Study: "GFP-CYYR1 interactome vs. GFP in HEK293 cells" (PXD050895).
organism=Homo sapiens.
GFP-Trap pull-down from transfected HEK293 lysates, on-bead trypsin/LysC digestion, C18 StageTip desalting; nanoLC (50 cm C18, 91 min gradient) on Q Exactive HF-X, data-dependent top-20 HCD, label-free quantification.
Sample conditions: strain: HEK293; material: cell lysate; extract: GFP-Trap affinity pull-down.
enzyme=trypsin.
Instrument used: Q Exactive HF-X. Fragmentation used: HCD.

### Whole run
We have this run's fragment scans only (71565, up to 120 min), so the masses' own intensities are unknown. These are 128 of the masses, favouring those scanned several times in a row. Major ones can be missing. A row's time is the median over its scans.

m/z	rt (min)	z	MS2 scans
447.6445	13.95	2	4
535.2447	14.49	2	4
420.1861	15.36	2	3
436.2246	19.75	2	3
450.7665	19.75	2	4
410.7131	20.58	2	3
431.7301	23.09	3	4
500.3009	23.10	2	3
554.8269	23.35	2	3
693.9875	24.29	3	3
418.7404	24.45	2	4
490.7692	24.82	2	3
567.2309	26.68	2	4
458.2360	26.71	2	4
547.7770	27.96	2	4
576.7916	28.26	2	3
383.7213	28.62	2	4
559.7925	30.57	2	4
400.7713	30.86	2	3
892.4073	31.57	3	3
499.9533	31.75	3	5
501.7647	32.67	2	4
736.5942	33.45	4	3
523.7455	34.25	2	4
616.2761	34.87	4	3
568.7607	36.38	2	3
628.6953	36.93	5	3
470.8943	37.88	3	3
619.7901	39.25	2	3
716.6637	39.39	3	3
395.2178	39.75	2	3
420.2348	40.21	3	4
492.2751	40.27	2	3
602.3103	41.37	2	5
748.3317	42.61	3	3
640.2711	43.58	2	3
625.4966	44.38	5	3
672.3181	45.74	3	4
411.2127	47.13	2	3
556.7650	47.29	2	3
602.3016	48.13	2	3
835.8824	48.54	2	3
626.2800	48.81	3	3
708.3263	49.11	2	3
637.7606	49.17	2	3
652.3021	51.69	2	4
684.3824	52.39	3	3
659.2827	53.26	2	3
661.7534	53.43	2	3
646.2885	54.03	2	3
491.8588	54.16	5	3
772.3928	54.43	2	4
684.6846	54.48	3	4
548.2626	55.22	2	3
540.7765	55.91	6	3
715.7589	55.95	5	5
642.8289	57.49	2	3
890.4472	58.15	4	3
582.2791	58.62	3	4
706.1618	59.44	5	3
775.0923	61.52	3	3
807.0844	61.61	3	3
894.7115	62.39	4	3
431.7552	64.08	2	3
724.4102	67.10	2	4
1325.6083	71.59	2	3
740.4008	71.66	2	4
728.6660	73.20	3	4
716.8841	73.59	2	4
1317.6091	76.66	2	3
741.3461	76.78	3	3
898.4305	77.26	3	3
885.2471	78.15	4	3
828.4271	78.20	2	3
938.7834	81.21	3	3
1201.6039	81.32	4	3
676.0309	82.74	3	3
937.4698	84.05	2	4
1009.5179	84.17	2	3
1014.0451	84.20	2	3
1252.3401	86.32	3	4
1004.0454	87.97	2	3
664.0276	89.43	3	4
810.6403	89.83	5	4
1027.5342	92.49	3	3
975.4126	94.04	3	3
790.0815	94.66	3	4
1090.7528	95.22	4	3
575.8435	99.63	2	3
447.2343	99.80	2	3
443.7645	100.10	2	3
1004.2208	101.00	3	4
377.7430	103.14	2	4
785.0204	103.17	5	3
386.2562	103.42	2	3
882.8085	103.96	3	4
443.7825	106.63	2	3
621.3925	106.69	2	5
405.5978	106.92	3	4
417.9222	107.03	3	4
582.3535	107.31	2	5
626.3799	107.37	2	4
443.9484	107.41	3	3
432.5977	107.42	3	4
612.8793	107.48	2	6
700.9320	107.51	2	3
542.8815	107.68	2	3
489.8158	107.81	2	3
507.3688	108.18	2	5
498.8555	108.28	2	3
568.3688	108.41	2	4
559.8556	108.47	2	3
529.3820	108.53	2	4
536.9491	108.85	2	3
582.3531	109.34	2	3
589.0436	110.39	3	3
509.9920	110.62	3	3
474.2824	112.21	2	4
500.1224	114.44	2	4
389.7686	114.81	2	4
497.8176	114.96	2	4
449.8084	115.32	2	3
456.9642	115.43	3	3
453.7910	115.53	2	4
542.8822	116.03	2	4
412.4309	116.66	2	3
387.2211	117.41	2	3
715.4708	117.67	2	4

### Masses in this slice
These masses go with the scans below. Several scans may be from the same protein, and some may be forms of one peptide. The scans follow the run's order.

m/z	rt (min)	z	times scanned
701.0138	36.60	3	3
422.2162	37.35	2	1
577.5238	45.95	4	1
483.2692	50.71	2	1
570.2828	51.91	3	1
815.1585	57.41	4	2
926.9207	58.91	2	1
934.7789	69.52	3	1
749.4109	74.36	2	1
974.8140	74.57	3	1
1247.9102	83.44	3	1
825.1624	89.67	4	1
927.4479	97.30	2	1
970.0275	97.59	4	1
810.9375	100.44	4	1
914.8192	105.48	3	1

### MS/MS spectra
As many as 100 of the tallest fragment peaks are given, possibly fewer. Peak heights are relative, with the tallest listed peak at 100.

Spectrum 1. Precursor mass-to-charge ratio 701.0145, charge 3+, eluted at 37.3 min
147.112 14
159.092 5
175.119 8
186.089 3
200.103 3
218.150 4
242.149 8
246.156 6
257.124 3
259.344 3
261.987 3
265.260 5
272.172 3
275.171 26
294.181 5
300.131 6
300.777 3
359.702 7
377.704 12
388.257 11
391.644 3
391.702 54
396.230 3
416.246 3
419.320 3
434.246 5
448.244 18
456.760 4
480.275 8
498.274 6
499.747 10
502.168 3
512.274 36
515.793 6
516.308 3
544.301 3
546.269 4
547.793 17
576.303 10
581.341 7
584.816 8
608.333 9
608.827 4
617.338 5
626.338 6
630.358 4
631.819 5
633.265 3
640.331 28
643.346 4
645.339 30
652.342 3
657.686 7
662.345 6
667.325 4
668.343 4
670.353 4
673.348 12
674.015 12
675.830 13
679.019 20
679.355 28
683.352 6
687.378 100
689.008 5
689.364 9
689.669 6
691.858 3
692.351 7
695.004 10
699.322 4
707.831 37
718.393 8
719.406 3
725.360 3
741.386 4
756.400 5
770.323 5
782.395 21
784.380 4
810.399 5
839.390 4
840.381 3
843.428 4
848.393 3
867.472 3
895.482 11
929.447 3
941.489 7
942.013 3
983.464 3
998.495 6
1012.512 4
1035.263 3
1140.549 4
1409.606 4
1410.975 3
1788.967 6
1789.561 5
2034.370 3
Best candidate: M[Oxidation]REIVHIQAGQCGN[Deamidated]QIGTK via the M+1 peak
Reliability: 60%
Lower-ranked matches: M[Oxidation]REIVHIQAGQCGNQ[Deamidated]IGTK via the M+1 peak (prob. 25%)
Protein: Tubulin beta-6 chain (TUBB6, Q9BUF5)
Peaks accounted for (top candidate): b6(2+) (391.70); b8(2+) (512.27); b5 (645.34); b11(2+) (640.33); b6 (782.40); b7(2+) (448.24); b9(2+) (547.79); y1 (147.11); b7 (895.48); prec-17(3+) (695.00); b10(2+) (576.30); b5-64 (581.34); b11-17(2+) (631.82); b4 (546.27); y6-18 (643.35); internal QAG (257.12)

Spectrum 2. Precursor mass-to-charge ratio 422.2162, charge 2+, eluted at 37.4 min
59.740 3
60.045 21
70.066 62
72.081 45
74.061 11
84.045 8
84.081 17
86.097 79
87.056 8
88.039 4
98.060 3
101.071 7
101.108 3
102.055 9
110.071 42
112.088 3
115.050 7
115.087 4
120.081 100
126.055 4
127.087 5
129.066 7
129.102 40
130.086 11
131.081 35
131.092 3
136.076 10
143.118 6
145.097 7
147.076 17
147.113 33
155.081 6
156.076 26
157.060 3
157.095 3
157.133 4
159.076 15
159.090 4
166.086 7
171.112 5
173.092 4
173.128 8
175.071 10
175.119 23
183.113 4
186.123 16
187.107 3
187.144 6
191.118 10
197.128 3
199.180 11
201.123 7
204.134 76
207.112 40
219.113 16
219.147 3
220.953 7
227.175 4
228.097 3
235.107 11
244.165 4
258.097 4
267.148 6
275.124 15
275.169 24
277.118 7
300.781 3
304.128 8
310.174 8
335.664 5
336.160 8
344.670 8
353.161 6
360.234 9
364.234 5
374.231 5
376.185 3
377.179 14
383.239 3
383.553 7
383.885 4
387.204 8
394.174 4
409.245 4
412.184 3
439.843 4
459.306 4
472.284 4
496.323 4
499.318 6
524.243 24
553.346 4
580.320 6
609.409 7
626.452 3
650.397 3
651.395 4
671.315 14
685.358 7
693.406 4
Best candidate: SAFEVYK
Reliability: 90%
Protein: Inhibitor of Bruton tyrosine kinase (IBTK, Q9P2D0)
Peaks accounted for: immonium F (120.08); immonium V (72.08); y1-18 (129.10); a2 (131.08); y1 (147.11); a1 (60.05); immonium K-17 (84.08); b2 (159.08); y1-17 (130.09); immonium Y (136.08); immonium E (102.06); y2 (310.17); immonium E-18 (84.05); y5 (685.36); y3 (409.25); internal FEV (376.19); immonium K (101.11)

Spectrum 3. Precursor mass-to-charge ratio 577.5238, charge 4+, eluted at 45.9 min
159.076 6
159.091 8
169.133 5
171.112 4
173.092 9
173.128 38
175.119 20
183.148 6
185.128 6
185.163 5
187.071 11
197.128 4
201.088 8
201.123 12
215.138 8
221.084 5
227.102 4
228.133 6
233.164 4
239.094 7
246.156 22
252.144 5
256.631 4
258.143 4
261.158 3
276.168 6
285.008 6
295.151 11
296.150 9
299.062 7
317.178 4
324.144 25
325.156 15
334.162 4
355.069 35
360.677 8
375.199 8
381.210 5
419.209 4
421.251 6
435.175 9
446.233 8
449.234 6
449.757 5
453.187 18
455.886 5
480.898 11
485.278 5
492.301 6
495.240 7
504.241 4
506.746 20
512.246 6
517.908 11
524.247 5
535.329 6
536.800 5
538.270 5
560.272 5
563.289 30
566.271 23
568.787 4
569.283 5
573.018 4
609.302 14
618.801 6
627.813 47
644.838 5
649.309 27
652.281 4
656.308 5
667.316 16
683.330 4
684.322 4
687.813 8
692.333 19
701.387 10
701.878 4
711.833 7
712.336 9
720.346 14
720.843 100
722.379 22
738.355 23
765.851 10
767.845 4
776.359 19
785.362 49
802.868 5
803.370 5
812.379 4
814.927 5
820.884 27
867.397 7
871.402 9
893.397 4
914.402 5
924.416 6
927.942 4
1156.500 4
Best candidate: HWELTAEGEEIAREGSHEAR
Reliability: 98%
Protein: Phenylalanine--tRNA ligase alpha subunit (FARSA, Q9Y285)
Peaks accounted for: y13(2+) (720.84); y11(2+) (627.81); y10(2+) (563.29); y15(2+) (820.88); b5-18 (649.31); b2 (324.14); b4 (566.27); b6 (738.36); y2 (246.16); y9(2+) (506.75); y1 (175.12); y12(2+) (692.33); y14-18(2+) (776.36); b3 (453.19); b5 (667.32); b5-18(2+) (325.16); b6-18 (720.35); internal EG (187.07); y13(3+) (480.90); y13-17(2+) (712.34); y16(2+) (871.40); internal TA (173.09); b3-18 (435.18); a2 (296.15); b6-18(2+) (360.68); y3 (375.20); internal LT (215.14); immonium W (159.09); internal AE (201.09); b7 (867.40); y13-18(2+) (711.83); b8 (924.42); internal IA (185.13); internal EG-28 (159.08); y11-18(2+) (618.80); y6 (656.31); y4(2+) (256.63); y17(2+) (927.94); y12-18(2+) (683.33); b5(2+) (334.16); internal LT-18 (197.13); prec-18(4+) (573.02)

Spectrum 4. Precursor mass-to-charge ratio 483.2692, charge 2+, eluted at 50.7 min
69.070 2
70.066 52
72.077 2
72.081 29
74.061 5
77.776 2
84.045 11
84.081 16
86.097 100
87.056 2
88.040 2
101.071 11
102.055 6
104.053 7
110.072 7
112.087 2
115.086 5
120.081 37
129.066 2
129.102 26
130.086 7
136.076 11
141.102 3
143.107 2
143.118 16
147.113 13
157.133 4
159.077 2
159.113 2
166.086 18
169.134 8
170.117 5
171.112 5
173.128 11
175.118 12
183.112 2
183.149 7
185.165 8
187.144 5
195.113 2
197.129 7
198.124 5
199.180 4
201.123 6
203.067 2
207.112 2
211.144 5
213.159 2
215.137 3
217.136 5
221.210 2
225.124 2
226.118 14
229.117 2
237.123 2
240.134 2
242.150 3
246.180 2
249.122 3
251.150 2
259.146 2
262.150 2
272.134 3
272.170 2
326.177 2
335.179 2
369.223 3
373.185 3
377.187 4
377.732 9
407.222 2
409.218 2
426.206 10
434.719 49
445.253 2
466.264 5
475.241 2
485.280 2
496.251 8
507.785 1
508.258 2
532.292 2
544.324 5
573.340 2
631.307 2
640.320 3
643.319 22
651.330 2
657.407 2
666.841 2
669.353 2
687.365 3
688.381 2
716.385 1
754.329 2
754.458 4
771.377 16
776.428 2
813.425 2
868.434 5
Best candidate: KELQTSIF
Reliability: 85%
Protein: ER membrane protein complex subunit 3 (EMC3, Q9P0I2)
Peaks accounted for: immonium L/I (86.10); immonium F (120.08); y1 (166.09); immonium K-17 (84.08); immonium E-18 (84.05); immonium Q (101.07); immonium E (102.06); immonium T (74.06); b6 (687.37); b2-18 (240.13); b6-18(2+) (335.18); b6-18 (669.35)
Likely also present: VPQFSFSR (2+), giving y1 (175.12); b2 (197.13); y2 (262.15); y3 (409.22); y4 (496.25); y5 (643.32); y6 (771.38); y7 (868.43)

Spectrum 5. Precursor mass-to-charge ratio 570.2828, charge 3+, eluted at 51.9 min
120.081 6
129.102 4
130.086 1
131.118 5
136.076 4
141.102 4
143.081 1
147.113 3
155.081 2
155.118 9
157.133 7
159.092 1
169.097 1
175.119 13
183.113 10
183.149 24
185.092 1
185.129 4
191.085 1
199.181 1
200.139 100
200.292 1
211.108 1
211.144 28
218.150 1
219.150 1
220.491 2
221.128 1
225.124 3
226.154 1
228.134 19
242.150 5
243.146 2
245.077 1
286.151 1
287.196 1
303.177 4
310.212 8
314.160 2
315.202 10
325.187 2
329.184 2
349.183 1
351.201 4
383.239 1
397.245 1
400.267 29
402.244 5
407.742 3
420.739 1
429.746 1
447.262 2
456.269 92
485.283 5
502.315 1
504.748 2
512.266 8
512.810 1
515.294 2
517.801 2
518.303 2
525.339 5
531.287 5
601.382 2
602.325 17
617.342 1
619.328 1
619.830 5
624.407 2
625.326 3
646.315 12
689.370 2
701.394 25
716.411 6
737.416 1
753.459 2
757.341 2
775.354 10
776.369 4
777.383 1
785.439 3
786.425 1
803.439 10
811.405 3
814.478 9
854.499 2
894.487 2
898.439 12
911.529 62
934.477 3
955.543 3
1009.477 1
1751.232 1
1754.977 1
Best candidate: VFRVVDSMEDEVQR
Reliability: 90%
Protein: Phenylalanine--tRNA ligase alpha subunit (FARSA, Q9Y285)
Peaks accounted for: y1 (175.12); y5 (646.32); y6 (775.35); b7 (803.44); immonium F (120.08); b6 (716.41); b4-17 (485.28); y3 (402.24); y4 (531.29); y2 (303.18); b8 (934.48); b7-18 (785.44); y6-18 (757.34); b4-17(2+) (243.15); b5 (601.38); y2-17 (286.15); a2 (219.15); b4 (502.32)
Likely also present: LQSWLYSSR (2+), giving b2 (242.15); b3 (329.18); y3 (349.18); y5 (625.33); y6 (811.41); y7 (898.44)

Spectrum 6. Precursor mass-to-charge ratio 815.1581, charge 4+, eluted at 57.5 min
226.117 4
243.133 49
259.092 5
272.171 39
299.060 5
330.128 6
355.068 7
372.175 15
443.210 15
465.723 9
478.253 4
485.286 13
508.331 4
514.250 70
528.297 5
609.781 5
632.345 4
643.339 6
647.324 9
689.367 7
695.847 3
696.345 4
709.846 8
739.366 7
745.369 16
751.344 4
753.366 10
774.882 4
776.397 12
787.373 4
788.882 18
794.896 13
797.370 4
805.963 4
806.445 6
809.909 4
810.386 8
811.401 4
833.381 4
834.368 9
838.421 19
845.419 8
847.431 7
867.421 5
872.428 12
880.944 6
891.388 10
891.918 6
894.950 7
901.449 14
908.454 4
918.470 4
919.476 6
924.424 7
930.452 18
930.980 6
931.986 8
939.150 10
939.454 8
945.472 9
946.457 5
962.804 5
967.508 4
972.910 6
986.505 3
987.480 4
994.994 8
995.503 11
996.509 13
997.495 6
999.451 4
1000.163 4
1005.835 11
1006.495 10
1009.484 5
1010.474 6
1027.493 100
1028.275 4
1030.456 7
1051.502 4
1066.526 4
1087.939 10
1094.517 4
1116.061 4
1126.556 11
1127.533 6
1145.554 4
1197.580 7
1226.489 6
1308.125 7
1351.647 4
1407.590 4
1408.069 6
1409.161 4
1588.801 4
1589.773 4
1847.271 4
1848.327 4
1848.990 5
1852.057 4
Best candidate: LEEALSPEVLELRNESGGHAVPPGSETHFR
Reliability: 90%
Protein: BolA-like protein 1 (BOLA1, Q9Y3E2)
Peaks accounted for: y9 (1027.49); y9(2+) (514.25); b2 (243.13); y8 (930.45); b3 (372.18); b4 (443.21); y25(3+) (901.45); y24(3+) (872.43); y10 (1126.56); y28(3+) (1005.84); y26(3+) (939.15); y8(2+) (465.72); y11 (1197.58); b6 (643.34); internal EEA (330.13); y9-17 (1010.47); y27(3+) (962.80); internal EE (259.09); y9-18 (1009.48); y25(2+) (1351.65); y7 (833.38); b21(2+) (1116.06); y21(2+) (1145.55); b20(2+) (1066.53); y13(2+) (696.35)

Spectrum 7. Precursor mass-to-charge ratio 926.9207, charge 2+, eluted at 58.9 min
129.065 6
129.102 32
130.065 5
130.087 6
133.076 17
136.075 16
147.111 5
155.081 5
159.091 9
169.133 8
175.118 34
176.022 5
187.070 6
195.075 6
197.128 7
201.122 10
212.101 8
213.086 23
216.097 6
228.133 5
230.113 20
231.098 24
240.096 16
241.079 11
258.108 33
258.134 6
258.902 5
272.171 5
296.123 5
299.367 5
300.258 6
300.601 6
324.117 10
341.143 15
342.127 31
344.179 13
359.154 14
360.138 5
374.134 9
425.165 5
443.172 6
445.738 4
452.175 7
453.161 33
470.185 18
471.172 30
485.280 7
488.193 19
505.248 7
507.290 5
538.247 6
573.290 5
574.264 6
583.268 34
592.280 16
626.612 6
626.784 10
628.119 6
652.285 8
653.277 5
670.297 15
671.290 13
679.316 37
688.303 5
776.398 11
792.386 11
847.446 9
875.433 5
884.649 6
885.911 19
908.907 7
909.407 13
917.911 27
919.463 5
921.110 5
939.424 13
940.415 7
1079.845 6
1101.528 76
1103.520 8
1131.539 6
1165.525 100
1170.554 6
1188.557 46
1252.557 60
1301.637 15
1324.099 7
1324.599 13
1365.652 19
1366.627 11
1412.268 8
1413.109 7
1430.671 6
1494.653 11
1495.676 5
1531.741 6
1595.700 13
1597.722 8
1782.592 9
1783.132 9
Best candidate: QETELSPEM[Oxidation]ISSGSWR
Reliability: 99%
Protein: Phenylalanine--tRNA ligase alpha subunit (FARSA, Q9Y285)
Peaks accounted for: y10 (1165.53); y10-64 (1101.53); y11 (1252.56); y11-64 (1188.56); y6 (679.32); y10(2+) (583.27); y1 (175.12); b2 (258.11); b3-17 (342.13); b4-17 (471.17); prec-18(2+) (917.91); internal ET (231.10); internal ET-18 (213.09); a2 (230.11); b4 (488.19); y12 (1365.65); b4-18 (470.19); b2-18 (240.10); y5 (592.28); y12-64 (1301.64); b6-18 (670.30); b3-18 (341.14); b3 (359.15); b6-17 (671.29); y8 (939.42); internal TEL (344.18); b2-17 (241.08); y7 (792.39); y11(2+) (626.78); internal LS (201.12); internal PEM[Oxidation] (374.13); immonium W (159.09); y4 (505.25); y14-64 (1531.74); y5-18 (574.26); y8-64 (875.43); b6 (688.30); internal ETE (360.14)

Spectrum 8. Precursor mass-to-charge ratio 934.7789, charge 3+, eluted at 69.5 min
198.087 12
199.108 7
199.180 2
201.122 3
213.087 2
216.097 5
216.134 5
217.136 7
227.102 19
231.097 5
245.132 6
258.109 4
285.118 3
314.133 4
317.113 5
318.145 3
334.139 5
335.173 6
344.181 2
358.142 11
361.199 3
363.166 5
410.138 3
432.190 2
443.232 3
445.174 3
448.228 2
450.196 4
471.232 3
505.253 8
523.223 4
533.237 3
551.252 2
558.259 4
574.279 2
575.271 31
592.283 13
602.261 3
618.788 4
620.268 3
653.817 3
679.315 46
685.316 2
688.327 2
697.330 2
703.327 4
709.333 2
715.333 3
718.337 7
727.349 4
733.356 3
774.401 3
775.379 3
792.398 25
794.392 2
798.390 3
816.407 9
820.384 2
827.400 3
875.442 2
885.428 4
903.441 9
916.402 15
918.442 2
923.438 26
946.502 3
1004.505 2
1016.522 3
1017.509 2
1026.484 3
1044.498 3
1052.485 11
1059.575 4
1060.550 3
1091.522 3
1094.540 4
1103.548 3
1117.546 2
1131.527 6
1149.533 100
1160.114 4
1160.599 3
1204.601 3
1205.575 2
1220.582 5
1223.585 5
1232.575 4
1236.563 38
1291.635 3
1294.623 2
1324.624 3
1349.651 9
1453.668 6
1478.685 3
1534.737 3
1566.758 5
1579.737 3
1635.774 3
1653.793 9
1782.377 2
Against scan 7, the neutral mass is about 949.49 Da heavier. The peaks in common include that scan's y4, y5, y6 and y7.
Best candidate: GSAFSTSISKQETELSPEMISSGSWR
Reliability: 99%
Protein: Phenylalanine--tRNA ligase alpha subunit (FARSA, Q9Y285)
Peaks accounted for: y10 (1149.53); y6 (679.32); y11 (1236.56); y10(2+) (575.27); y8 (923.44); y7 (792.40); internal PE (227.10); y5 (592.28); b3-18 (198.09); internal PEM (358.14); y9 (1052.49); y12 (1349.65); b16 (1653.79); y4 (505.25); b14-18(2+) (718.34); internal PE-28 (199.11); y10-18 (1131.53); a4 (335.17); b14 (1453.67); b3 (216.10); internal SK (216.13); b12 (1223.59); internal ET (231.10); y22(2+) (1220.58); b15 (1566.76); b4 (363.17); internal SPE (314.13); y11(2+) (618.79); b14(2+) (727.35); b11 (1094.54); internal PEMIS (558.26); b5 (450.20); internal QE (258.11); b16(2+) (827.40); b7-18 (620.27); internal SPEM (445.17); b13 (1324.62); internal SI (201.12); y13 (1478.69); b16-18 (1635.77); b13-18(2+) (653.82); y14 (1579.74); b8-18 (733.36); y7-17 (775.38); y18(2+) (1026.48); b6-18 (533.24); y2 (361.20); y5-18 (574.28); b6 (551.25); y3 (448.23); b9-18 (820.38); y20-18(2+) (1117.55); b5-18 (432.19); b12-18 (1205.58); internal ET-18 (213.09); internal TEL (344.18)
Likely also present: IMYDLTSKPPGTTEWE (2+), giving b2 (245.13); y2 (334.14); b4 (523.22); y8 (916.40); y9 (1044.50); y11 (1232.58); b14 (1534.74)

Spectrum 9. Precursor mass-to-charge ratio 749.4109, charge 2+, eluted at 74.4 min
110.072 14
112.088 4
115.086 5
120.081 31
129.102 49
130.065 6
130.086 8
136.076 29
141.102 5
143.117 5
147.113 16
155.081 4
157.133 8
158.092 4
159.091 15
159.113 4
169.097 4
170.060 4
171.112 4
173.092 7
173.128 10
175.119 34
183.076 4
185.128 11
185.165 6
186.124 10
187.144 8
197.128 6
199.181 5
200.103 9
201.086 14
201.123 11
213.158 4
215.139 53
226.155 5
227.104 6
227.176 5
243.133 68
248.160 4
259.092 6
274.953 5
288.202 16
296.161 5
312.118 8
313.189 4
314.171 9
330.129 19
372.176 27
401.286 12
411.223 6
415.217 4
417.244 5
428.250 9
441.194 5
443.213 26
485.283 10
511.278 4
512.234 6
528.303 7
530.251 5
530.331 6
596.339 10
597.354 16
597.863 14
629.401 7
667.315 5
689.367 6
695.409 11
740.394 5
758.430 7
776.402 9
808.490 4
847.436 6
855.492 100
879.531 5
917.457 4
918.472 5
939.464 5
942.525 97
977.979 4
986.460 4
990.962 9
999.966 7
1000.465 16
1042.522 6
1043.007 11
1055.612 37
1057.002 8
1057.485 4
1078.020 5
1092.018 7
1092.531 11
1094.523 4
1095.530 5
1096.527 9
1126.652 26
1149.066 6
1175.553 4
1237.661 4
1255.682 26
Relative to scan 6, the neutral mass is about 1759.80 Da lighter. Recurring here: that scan's b2, b3 and b4.
Best candidate: LEEALSPEVLELR
Reliability: 99%
Protein: BolA-like protein 1 (BOLA1, Q9Y3E2)
Peaks accounted for: y7 (855.49); y8 (942.53); b2 (243.13); a2 (215.14); y9 (1055.61); y1 (175.12); b3 (372.18); y11 (1255.68); y10 (1126.65); b4 (443.21); internal EEA (330.13); y2 (288.20); internal EA (201.09); internal LS (201.12); internal AL (185.13); internal LS-28 (173.13); y7(2+) (428.25); internal EAL (314.17); internal AL-28 (157.13); internal EEA-18 (312.12); y9(2+) (528.30); internal EA-28 (173.09); y5 (629.40); y6 (758.43); y4 (530.33); internal EE (259.09); internal PE (227.10); internal VL-28 (185.17); b7 (740.39); internal EAL-18 (296.16); y3 (417.24); a4 (415.22); y1-17 (158.09); internal EA-18 (183.08); immonium R-17 (112.09); y11-18 (1237.66); internal VL (213.16)

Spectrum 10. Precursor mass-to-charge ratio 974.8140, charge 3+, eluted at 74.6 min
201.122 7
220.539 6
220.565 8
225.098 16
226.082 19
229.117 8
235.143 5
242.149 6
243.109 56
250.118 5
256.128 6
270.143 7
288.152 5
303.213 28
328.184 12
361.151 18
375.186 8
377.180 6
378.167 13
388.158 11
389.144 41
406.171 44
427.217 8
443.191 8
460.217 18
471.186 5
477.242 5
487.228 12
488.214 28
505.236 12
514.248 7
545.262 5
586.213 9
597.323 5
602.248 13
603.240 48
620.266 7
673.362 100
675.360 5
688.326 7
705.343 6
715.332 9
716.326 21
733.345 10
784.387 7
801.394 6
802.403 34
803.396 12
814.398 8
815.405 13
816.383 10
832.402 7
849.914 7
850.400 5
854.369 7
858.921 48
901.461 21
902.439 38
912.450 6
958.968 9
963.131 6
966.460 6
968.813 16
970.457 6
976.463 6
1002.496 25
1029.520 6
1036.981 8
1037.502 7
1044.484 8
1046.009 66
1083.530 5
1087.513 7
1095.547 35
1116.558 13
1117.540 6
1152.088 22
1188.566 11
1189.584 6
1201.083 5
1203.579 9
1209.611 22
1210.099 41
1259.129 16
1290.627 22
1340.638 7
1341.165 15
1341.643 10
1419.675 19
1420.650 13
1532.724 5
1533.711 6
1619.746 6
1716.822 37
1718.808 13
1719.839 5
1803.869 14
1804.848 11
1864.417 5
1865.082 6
Best candidate: QNYVDLVSSLSPSLESSSQVEPGTDRK
Reliability: 99%
Protein: Enoyl-CoA delta isomerase 2 (ECI2, O75521)
Peaks accounted for: y6 (673.36); y20(2+) (1046.01); b2 (243.11); b5-17 (603.24); y16(2+) (858.92); b3 (406.17); b3-17 (389.14); y17(2+) (902.44); y16 (1716.82); y21(2+) (1095.55); y7 (802.40); b4-17 (488.21); y2 (303.21); y19(2+) (1002.50); y23(2+) (1209.61); y12 (1290.63); y22(2+) (1152.09); y8 (901.46); b6-17 (716.33); b2-17 (226.08); y13 (1419.68); y24(2+) (1259.13); b2-18 (225.10); prec-18(3+) (968.81); y17 (1803.87); internal YVD (378.17); b5-18 (602.25); y10 (1116.56); b4 (505.24); b4-18 (487.23); y6-18(2+) (328.18); b3-18 (388.16); b6 (733.35); y11 (1203.58); y18(2+) (958.97); b6-18 (715.33); b7-18 (814.40); internal PSLE (427.22); internal SSLS (375.19); internal DL (229.12); internal PSLES (514.25); b5 (620.27); y7-18 (784.39); internal SSL-18 (270.14); y16-18(2+) (849.91); internal SL (201.12); y20-17(2+) (1037.50); internal PGT (256.13); y9 (1029.52); internal NYV (377.18); b11-17 (1189.58); y15-18(2+) (801.39); y16-17(2+) (850.40); internal SSL (288.15); a4 (477.24); y23-17(2+) (1201.08); b16 (1719.84)

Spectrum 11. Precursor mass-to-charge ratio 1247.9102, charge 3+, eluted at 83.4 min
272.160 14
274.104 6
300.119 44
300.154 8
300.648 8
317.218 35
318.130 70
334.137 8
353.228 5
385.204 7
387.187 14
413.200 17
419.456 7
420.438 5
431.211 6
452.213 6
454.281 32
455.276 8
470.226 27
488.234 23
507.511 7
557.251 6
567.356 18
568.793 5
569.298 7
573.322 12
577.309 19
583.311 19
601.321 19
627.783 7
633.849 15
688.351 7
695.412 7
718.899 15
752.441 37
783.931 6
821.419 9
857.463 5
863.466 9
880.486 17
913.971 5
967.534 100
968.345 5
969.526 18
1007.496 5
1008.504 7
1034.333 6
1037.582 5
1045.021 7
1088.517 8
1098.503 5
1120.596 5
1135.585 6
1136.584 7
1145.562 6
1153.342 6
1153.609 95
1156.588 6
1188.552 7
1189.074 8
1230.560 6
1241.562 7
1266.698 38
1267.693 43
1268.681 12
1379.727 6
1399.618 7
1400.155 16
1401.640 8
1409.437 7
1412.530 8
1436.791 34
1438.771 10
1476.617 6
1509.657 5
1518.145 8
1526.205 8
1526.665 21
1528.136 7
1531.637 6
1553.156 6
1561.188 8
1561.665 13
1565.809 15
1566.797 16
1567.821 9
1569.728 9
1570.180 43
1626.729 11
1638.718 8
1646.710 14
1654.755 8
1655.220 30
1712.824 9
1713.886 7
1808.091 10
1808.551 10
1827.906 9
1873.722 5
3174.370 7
Best candidate: TDTLGLSCGVGSGNCSNSSSSN[Deamidated]FEGLLWSQGQLHGLK
Reliability: 45%
Lower-ranked matches: TDTLGLSCGVGSGNCSN[Deamidated]SSSSNFEGLLWSQGQLHGLK (prob. 10%)
The fragments leave the site open.
Protein: Ribosomal biogenesis protein LAS1L (LAS1L, Q9Y4W2), if the peptide is right
Peaks accounted for (top candidate): y9 (967.53); y10 (1153.61); b3 (318.13); b3-18 (300.12); y11+i (1267.69); y11 (1266.70); y7 (752.44); y3 (317.22); y13 (1436.79); y4 (454.28); b5-18 (470.23); b5 (488.23); b6 (601.32); y10(2+) (577.31); b6-18 (583.31); y5 (567.36); b4-18 (413.20); y8 (880.49); y11(2+) (633.85); y13(2+) (718.90); internal DTLG (387.19); internal TLG (272.16); a6 (573.32); y8-17 (863.47); y16 (1827.91); y34(2+) (1712.82); y22(2+) (1189.07); internal EGL (300.15); internal FEG (334.14); y20(2+) (1088.52); y19(2+) (1045.02); y6 (695.41); b7 (688.35); y10-17(2+)+i (569.30); y10-17 (1136.58); y21(2+) (1145.56); y10-18 (1135.59); b4 (431.21); y10-17(2+) (568.79)

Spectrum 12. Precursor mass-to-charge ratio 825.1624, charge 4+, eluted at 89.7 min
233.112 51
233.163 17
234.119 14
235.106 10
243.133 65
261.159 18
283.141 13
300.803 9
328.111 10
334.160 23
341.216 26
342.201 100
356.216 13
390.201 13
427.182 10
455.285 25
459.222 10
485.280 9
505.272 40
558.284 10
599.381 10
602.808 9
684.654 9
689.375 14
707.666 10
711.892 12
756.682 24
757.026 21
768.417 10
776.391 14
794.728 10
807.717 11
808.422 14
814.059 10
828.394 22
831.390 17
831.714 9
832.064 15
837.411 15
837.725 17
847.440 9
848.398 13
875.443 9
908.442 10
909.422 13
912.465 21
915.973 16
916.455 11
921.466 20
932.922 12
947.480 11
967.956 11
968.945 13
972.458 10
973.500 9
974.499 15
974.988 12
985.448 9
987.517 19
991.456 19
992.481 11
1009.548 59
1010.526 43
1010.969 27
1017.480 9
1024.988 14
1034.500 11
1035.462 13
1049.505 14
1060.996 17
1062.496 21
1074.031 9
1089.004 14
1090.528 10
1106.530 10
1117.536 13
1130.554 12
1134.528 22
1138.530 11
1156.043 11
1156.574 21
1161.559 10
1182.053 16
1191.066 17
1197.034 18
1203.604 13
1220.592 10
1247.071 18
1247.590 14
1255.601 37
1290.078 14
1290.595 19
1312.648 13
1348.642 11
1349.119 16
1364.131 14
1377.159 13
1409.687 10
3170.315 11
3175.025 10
Best candidate: VIELFSVCTNEDPKDRPSAAHIVEALETDV
Reliability: 90%
Protein: Lymphokine-activated killer T-cell-originated protein kinase (PBK, Q96KB5)
Peaks accounted for: b3 (342.20); y2 (233.11); y23(2+) (1255.60); b4 (455.29); y3 (334.16); y23-17(2+) (1247.07); y18(2+) (974.50); y23(3+) (837.41); b6 (689.38); b22(3+) (808.42); internal ELF (390.20); internal IEL (356.22); b22-17(2+) (1203.60); y25(2+) (1348.64); b26-17(2+) (1409.69); y5-18 (558.28); y8 (875.44)

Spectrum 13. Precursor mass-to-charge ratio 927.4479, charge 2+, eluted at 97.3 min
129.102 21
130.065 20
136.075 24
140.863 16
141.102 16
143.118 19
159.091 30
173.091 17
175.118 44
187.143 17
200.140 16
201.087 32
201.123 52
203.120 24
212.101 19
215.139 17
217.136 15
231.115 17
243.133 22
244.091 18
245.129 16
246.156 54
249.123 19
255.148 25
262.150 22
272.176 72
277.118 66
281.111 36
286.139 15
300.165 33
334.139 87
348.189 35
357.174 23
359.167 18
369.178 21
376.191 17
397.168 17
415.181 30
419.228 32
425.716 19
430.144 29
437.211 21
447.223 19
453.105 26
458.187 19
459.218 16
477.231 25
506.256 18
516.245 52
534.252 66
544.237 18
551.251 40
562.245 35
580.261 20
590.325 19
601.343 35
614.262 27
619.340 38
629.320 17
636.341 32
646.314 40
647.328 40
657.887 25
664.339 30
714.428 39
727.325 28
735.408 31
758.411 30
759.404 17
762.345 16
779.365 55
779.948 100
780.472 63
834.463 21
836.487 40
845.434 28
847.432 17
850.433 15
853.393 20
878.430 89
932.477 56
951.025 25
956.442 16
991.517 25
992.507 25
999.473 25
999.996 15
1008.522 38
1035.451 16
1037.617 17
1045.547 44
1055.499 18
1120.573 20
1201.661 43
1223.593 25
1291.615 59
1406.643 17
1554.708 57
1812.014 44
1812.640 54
Best candidate: WLSDECTNAVVNFLSR
Reliability: 90%
Protein: Enoyl-CoA delta isomerase 2 (ECI2, O75521)
Peaks accounted for: a2 (272.18); y14 (1554.71); y1 (175.12); b2 (300.17); y5 (636.34); y6 (735.41); immonium W (159.09); y2 (262.15)

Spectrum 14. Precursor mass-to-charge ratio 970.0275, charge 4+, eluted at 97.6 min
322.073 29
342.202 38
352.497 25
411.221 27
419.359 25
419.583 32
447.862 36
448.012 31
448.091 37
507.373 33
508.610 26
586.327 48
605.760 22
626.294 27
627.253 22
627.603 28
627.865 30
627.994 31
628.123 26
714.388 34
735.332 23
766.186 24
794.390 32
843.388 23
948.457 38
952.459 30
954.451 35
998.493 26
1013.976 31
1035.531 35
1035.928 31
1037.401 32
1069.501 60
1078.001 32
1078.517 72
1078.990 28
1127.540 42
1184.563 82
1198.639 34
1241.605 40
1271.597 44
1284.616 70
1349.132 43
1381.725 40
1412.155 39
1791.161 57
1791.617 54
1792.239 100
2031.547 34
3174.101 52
Best candidate: no reliable match

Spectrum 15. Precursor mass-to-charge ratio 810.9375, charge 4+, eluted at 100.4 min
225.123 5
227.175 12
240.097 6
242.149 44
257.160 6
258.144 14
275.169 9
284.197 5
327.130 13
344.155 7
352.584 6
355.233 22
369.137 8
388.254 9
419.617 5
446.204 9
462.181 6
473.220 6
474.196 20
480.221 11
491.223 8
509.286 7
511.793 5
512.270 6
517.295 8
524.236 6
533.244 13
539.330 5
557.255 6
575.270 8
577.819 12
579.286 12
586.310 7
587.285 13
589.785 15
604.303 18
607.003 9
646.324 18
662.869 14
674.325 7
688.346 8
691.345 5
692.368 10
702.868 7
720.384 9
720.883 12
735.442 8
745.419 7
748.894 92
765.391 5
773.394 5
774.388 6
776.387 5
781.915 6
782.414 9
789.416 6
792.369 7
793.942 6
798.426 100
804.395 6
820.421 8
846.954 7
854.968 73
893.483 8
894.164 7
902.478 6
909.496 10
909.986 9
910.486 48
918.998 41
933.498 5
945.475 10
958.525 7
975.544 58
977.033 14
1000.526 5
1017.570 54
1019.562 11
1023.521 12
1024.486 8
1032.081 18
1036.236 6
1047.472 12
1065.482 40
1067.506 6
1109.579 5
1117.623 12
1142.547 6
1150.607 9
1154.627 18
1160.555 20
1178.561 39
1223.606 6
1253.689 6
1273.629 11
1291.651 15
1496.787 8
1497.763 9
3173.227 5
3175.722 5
Best candidate: QSGAFLSTSEGLILQLVGDAVHPQFKEIQK
Reliability: 99%
Protein: Isochorismatase domain-containing protein 2 (ISOC2, Q96AB3)
Peaks accounted for: y14(2+) (798.43); y13(2+) (748.89); y15(2+) (854.97); y17(2+) (975.54); y8 (1017.57); y16-17(2+) (910.49); internal LQ (242.15); y16(2+) (919.00); b11 (1065.48); b12 (1178.56); internal ILQ (355.23); b12-18 (1160.56); b5-17 (474.20); b6 (604.30); y9 (1154.63); y18(2+) (1032.08); b13 (1291.65); y11(2+) (662.87); y2-17 (258.14); b4-17 (327.13); b6-17 (587.29); y12(2+)+i (720.88); internal LI (227.18); b11-18 (1047.47); y9(2+) (577.82); b13-18 (1273.63); y3 (388.25); y16-18(2+) (909.99); y12(2+) (720.38); y2 (275.17); y13 (1496.79); b5 (491.22); y4 (517.30); y8(2+) (509.29); b4 (344.16); y10 (1253.69); y14-18(2+) (789.42); y2-18 (257.16); b7 (691.35); internal GLI (284.20)

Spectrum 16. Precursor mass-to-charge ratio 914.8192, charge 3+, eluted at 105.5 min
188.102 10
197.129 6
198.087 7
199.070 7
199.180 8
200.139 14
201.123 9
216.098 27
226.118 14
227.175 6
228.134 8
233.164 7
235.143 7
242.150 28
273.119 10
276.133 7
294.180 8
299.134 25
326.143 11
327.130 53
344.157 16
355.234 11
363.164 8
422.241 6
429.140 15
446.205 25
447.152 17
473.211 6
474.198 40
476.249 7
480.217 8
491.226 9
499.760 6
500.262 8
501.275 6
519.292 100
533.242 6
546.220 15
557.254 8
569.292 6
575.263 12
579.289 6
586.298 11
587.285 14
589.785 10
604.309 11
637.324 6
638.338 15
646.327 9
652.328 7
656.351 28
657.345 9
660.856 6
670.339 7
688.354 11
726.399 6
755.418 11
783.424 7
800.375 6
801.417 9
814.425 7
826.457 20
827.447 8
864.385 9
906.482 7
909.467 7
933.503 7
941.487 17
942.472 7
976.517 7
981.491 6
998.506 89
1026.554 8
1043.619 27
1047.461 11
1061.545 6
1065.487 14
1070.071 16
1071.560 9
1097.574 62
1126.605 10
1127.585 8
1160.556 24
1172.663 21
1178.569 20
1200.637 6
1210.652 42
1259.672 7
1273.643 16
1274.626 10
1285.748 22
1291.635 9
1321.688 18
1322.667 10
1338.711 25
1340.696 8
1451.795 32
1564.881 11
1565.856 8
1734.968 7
Against scan 15, this peptide measures about 498.29 Da lighter. Recurring here: scan 15's b4, b5, b6, b11, b12 and b13. Shifted by that mass, divided by the ion's charge: scan 15's y8 to 519.29 (y4 here), y9 to 656.35 (y5 here), y10 to 755.42 (y6 here), y13 to 998.51 (y9 here), y13(2+) to 499.76 (y9(2+) here).
Best candidate: QSGAFLSTSEGLILQLVGDAVHPQFK
Reliability: 99%
Protein: Isochorismatase domain-containing protein 2 (ISOC2, Q96AB3)
Peaks accounted for: y4 (519.29); y9 (998.51); y10 (1097.57); b4-17 (327.13); y11 (1210.65); b5-17 (474.20); y13 (1451.80); y5 (656.35); internal LQ (242.15); b2 (216.10); y12 (1338.71); b12-18 (1160.56); b12 (1178.57); y7 (826.46); y12-17 (1321.69); y8 (941.49); y20(2+) (1070.07); b4 (344.16); b13-18 (1273.64); internal PQ (226.12); b11 (1065.49); b6-17 (587.29); internal ILQ (355.23); b11-18 (1047.46); b6-18 (586.30); y14 (1564.88); b4-18 (326.14); b6 (604.31); y6 (755.42); b13-17 (1274.63); a2 (188.10); b3 (273.12); y21(2+) (1126.61); b5 (491.23); b13 (1291.64); internal LS (201.12); internal SGAF (363.16); y19(2+) (1026.55); internal LI-28 (199.18); y2 (294.18); y16 (1734.97); internal QF (276.13); b2-17 (199.07); b2-18 (198.09); y12-18(2+) (660.86); b5-18 (473.21); y9(2+) (499.76); internal LI (227.18); y9-17 (981.49); y3 (422.24); y20-17(2+) (1061.55); y13(2+) (726.40)

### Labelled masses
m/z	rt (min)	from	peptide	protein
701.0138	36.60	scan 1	M[Oxidation]REIVHIQAGQCGN[Deamidated]QIGTK via the M+1 peak (uncertain)	TUBB6
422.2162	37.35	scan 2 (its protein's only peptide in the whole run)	SAFEVYK	IBTK (rests on one peptide)
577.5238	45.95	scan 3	HWELTAEGEEIAREGSHEAR	FARSA
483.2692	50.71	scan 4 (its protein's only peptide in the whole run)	KELQTSIF	EMC3 (rests on one peptide)
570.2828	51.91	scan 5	VFRVVDSMEDEVQR	FARSA
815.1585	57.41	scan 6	LEEALSPEVLELRNESGGHAVPPGSETHFR	BOLA1
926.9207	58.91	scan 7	QETELSPEM[Oxidation]ISSGSWR	FARSA
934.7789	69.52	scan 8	GSAFSTSISKQETELSPEMISSGSWR	FARSA
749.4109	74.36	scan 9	LEEALSPEVLELR	BOLA1
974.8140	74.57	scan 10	QNYVDLVSSLSPSLESSSQVEPGTDRK	ECI2
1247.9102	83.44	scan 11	TDTLGLSCGVGSGNCSNSSSSN[Deamidated]FEGLLWSQGQLHGLK (only a guess)	LAS1L, if the peptide is right
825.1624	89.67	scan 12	VIELFSVCTNEDPKDRPSAAHIVEALETDV	PBK
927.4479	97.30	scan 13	WLSDECTNAVVNFLSR	ECI2
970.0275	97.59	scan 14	unknown	-
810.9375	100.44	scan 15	QSGAFLSTSEGLILQLVGDAVHPQFKEIQK	ISOC2
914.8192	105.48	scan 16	QSGAFLSTSEGLILQLVGDAVHPQFK	ISOC2

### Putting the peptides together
- Scans 3, 5, 7 and 8: 4 peptides of Phenylalanine--tRNA ligase alpha subunit (FARSA, Q9Y285). These scans cover residues 60-79, 125-138 and 178-203 of its 508 residues.
- Scans 6 and 9: 2 peptides of BolA-like protein 1 (BOLA1, Q9Y3E2). These scans cover residues 40-69 of its 137 residues.
- Scans 10 and 13: 2 peptides of Enoyl-CoA delta isomerase 2 (ECI2, O75521). These scans cover residues 109-135 and 375-390 of its 394 residues.
- Scans 15 and 16: 2 peptides of Isochorismatase domain-containing protein 2 (ISOC2, Q96AB3). These scans cover residues 153-182 of its 205 residues.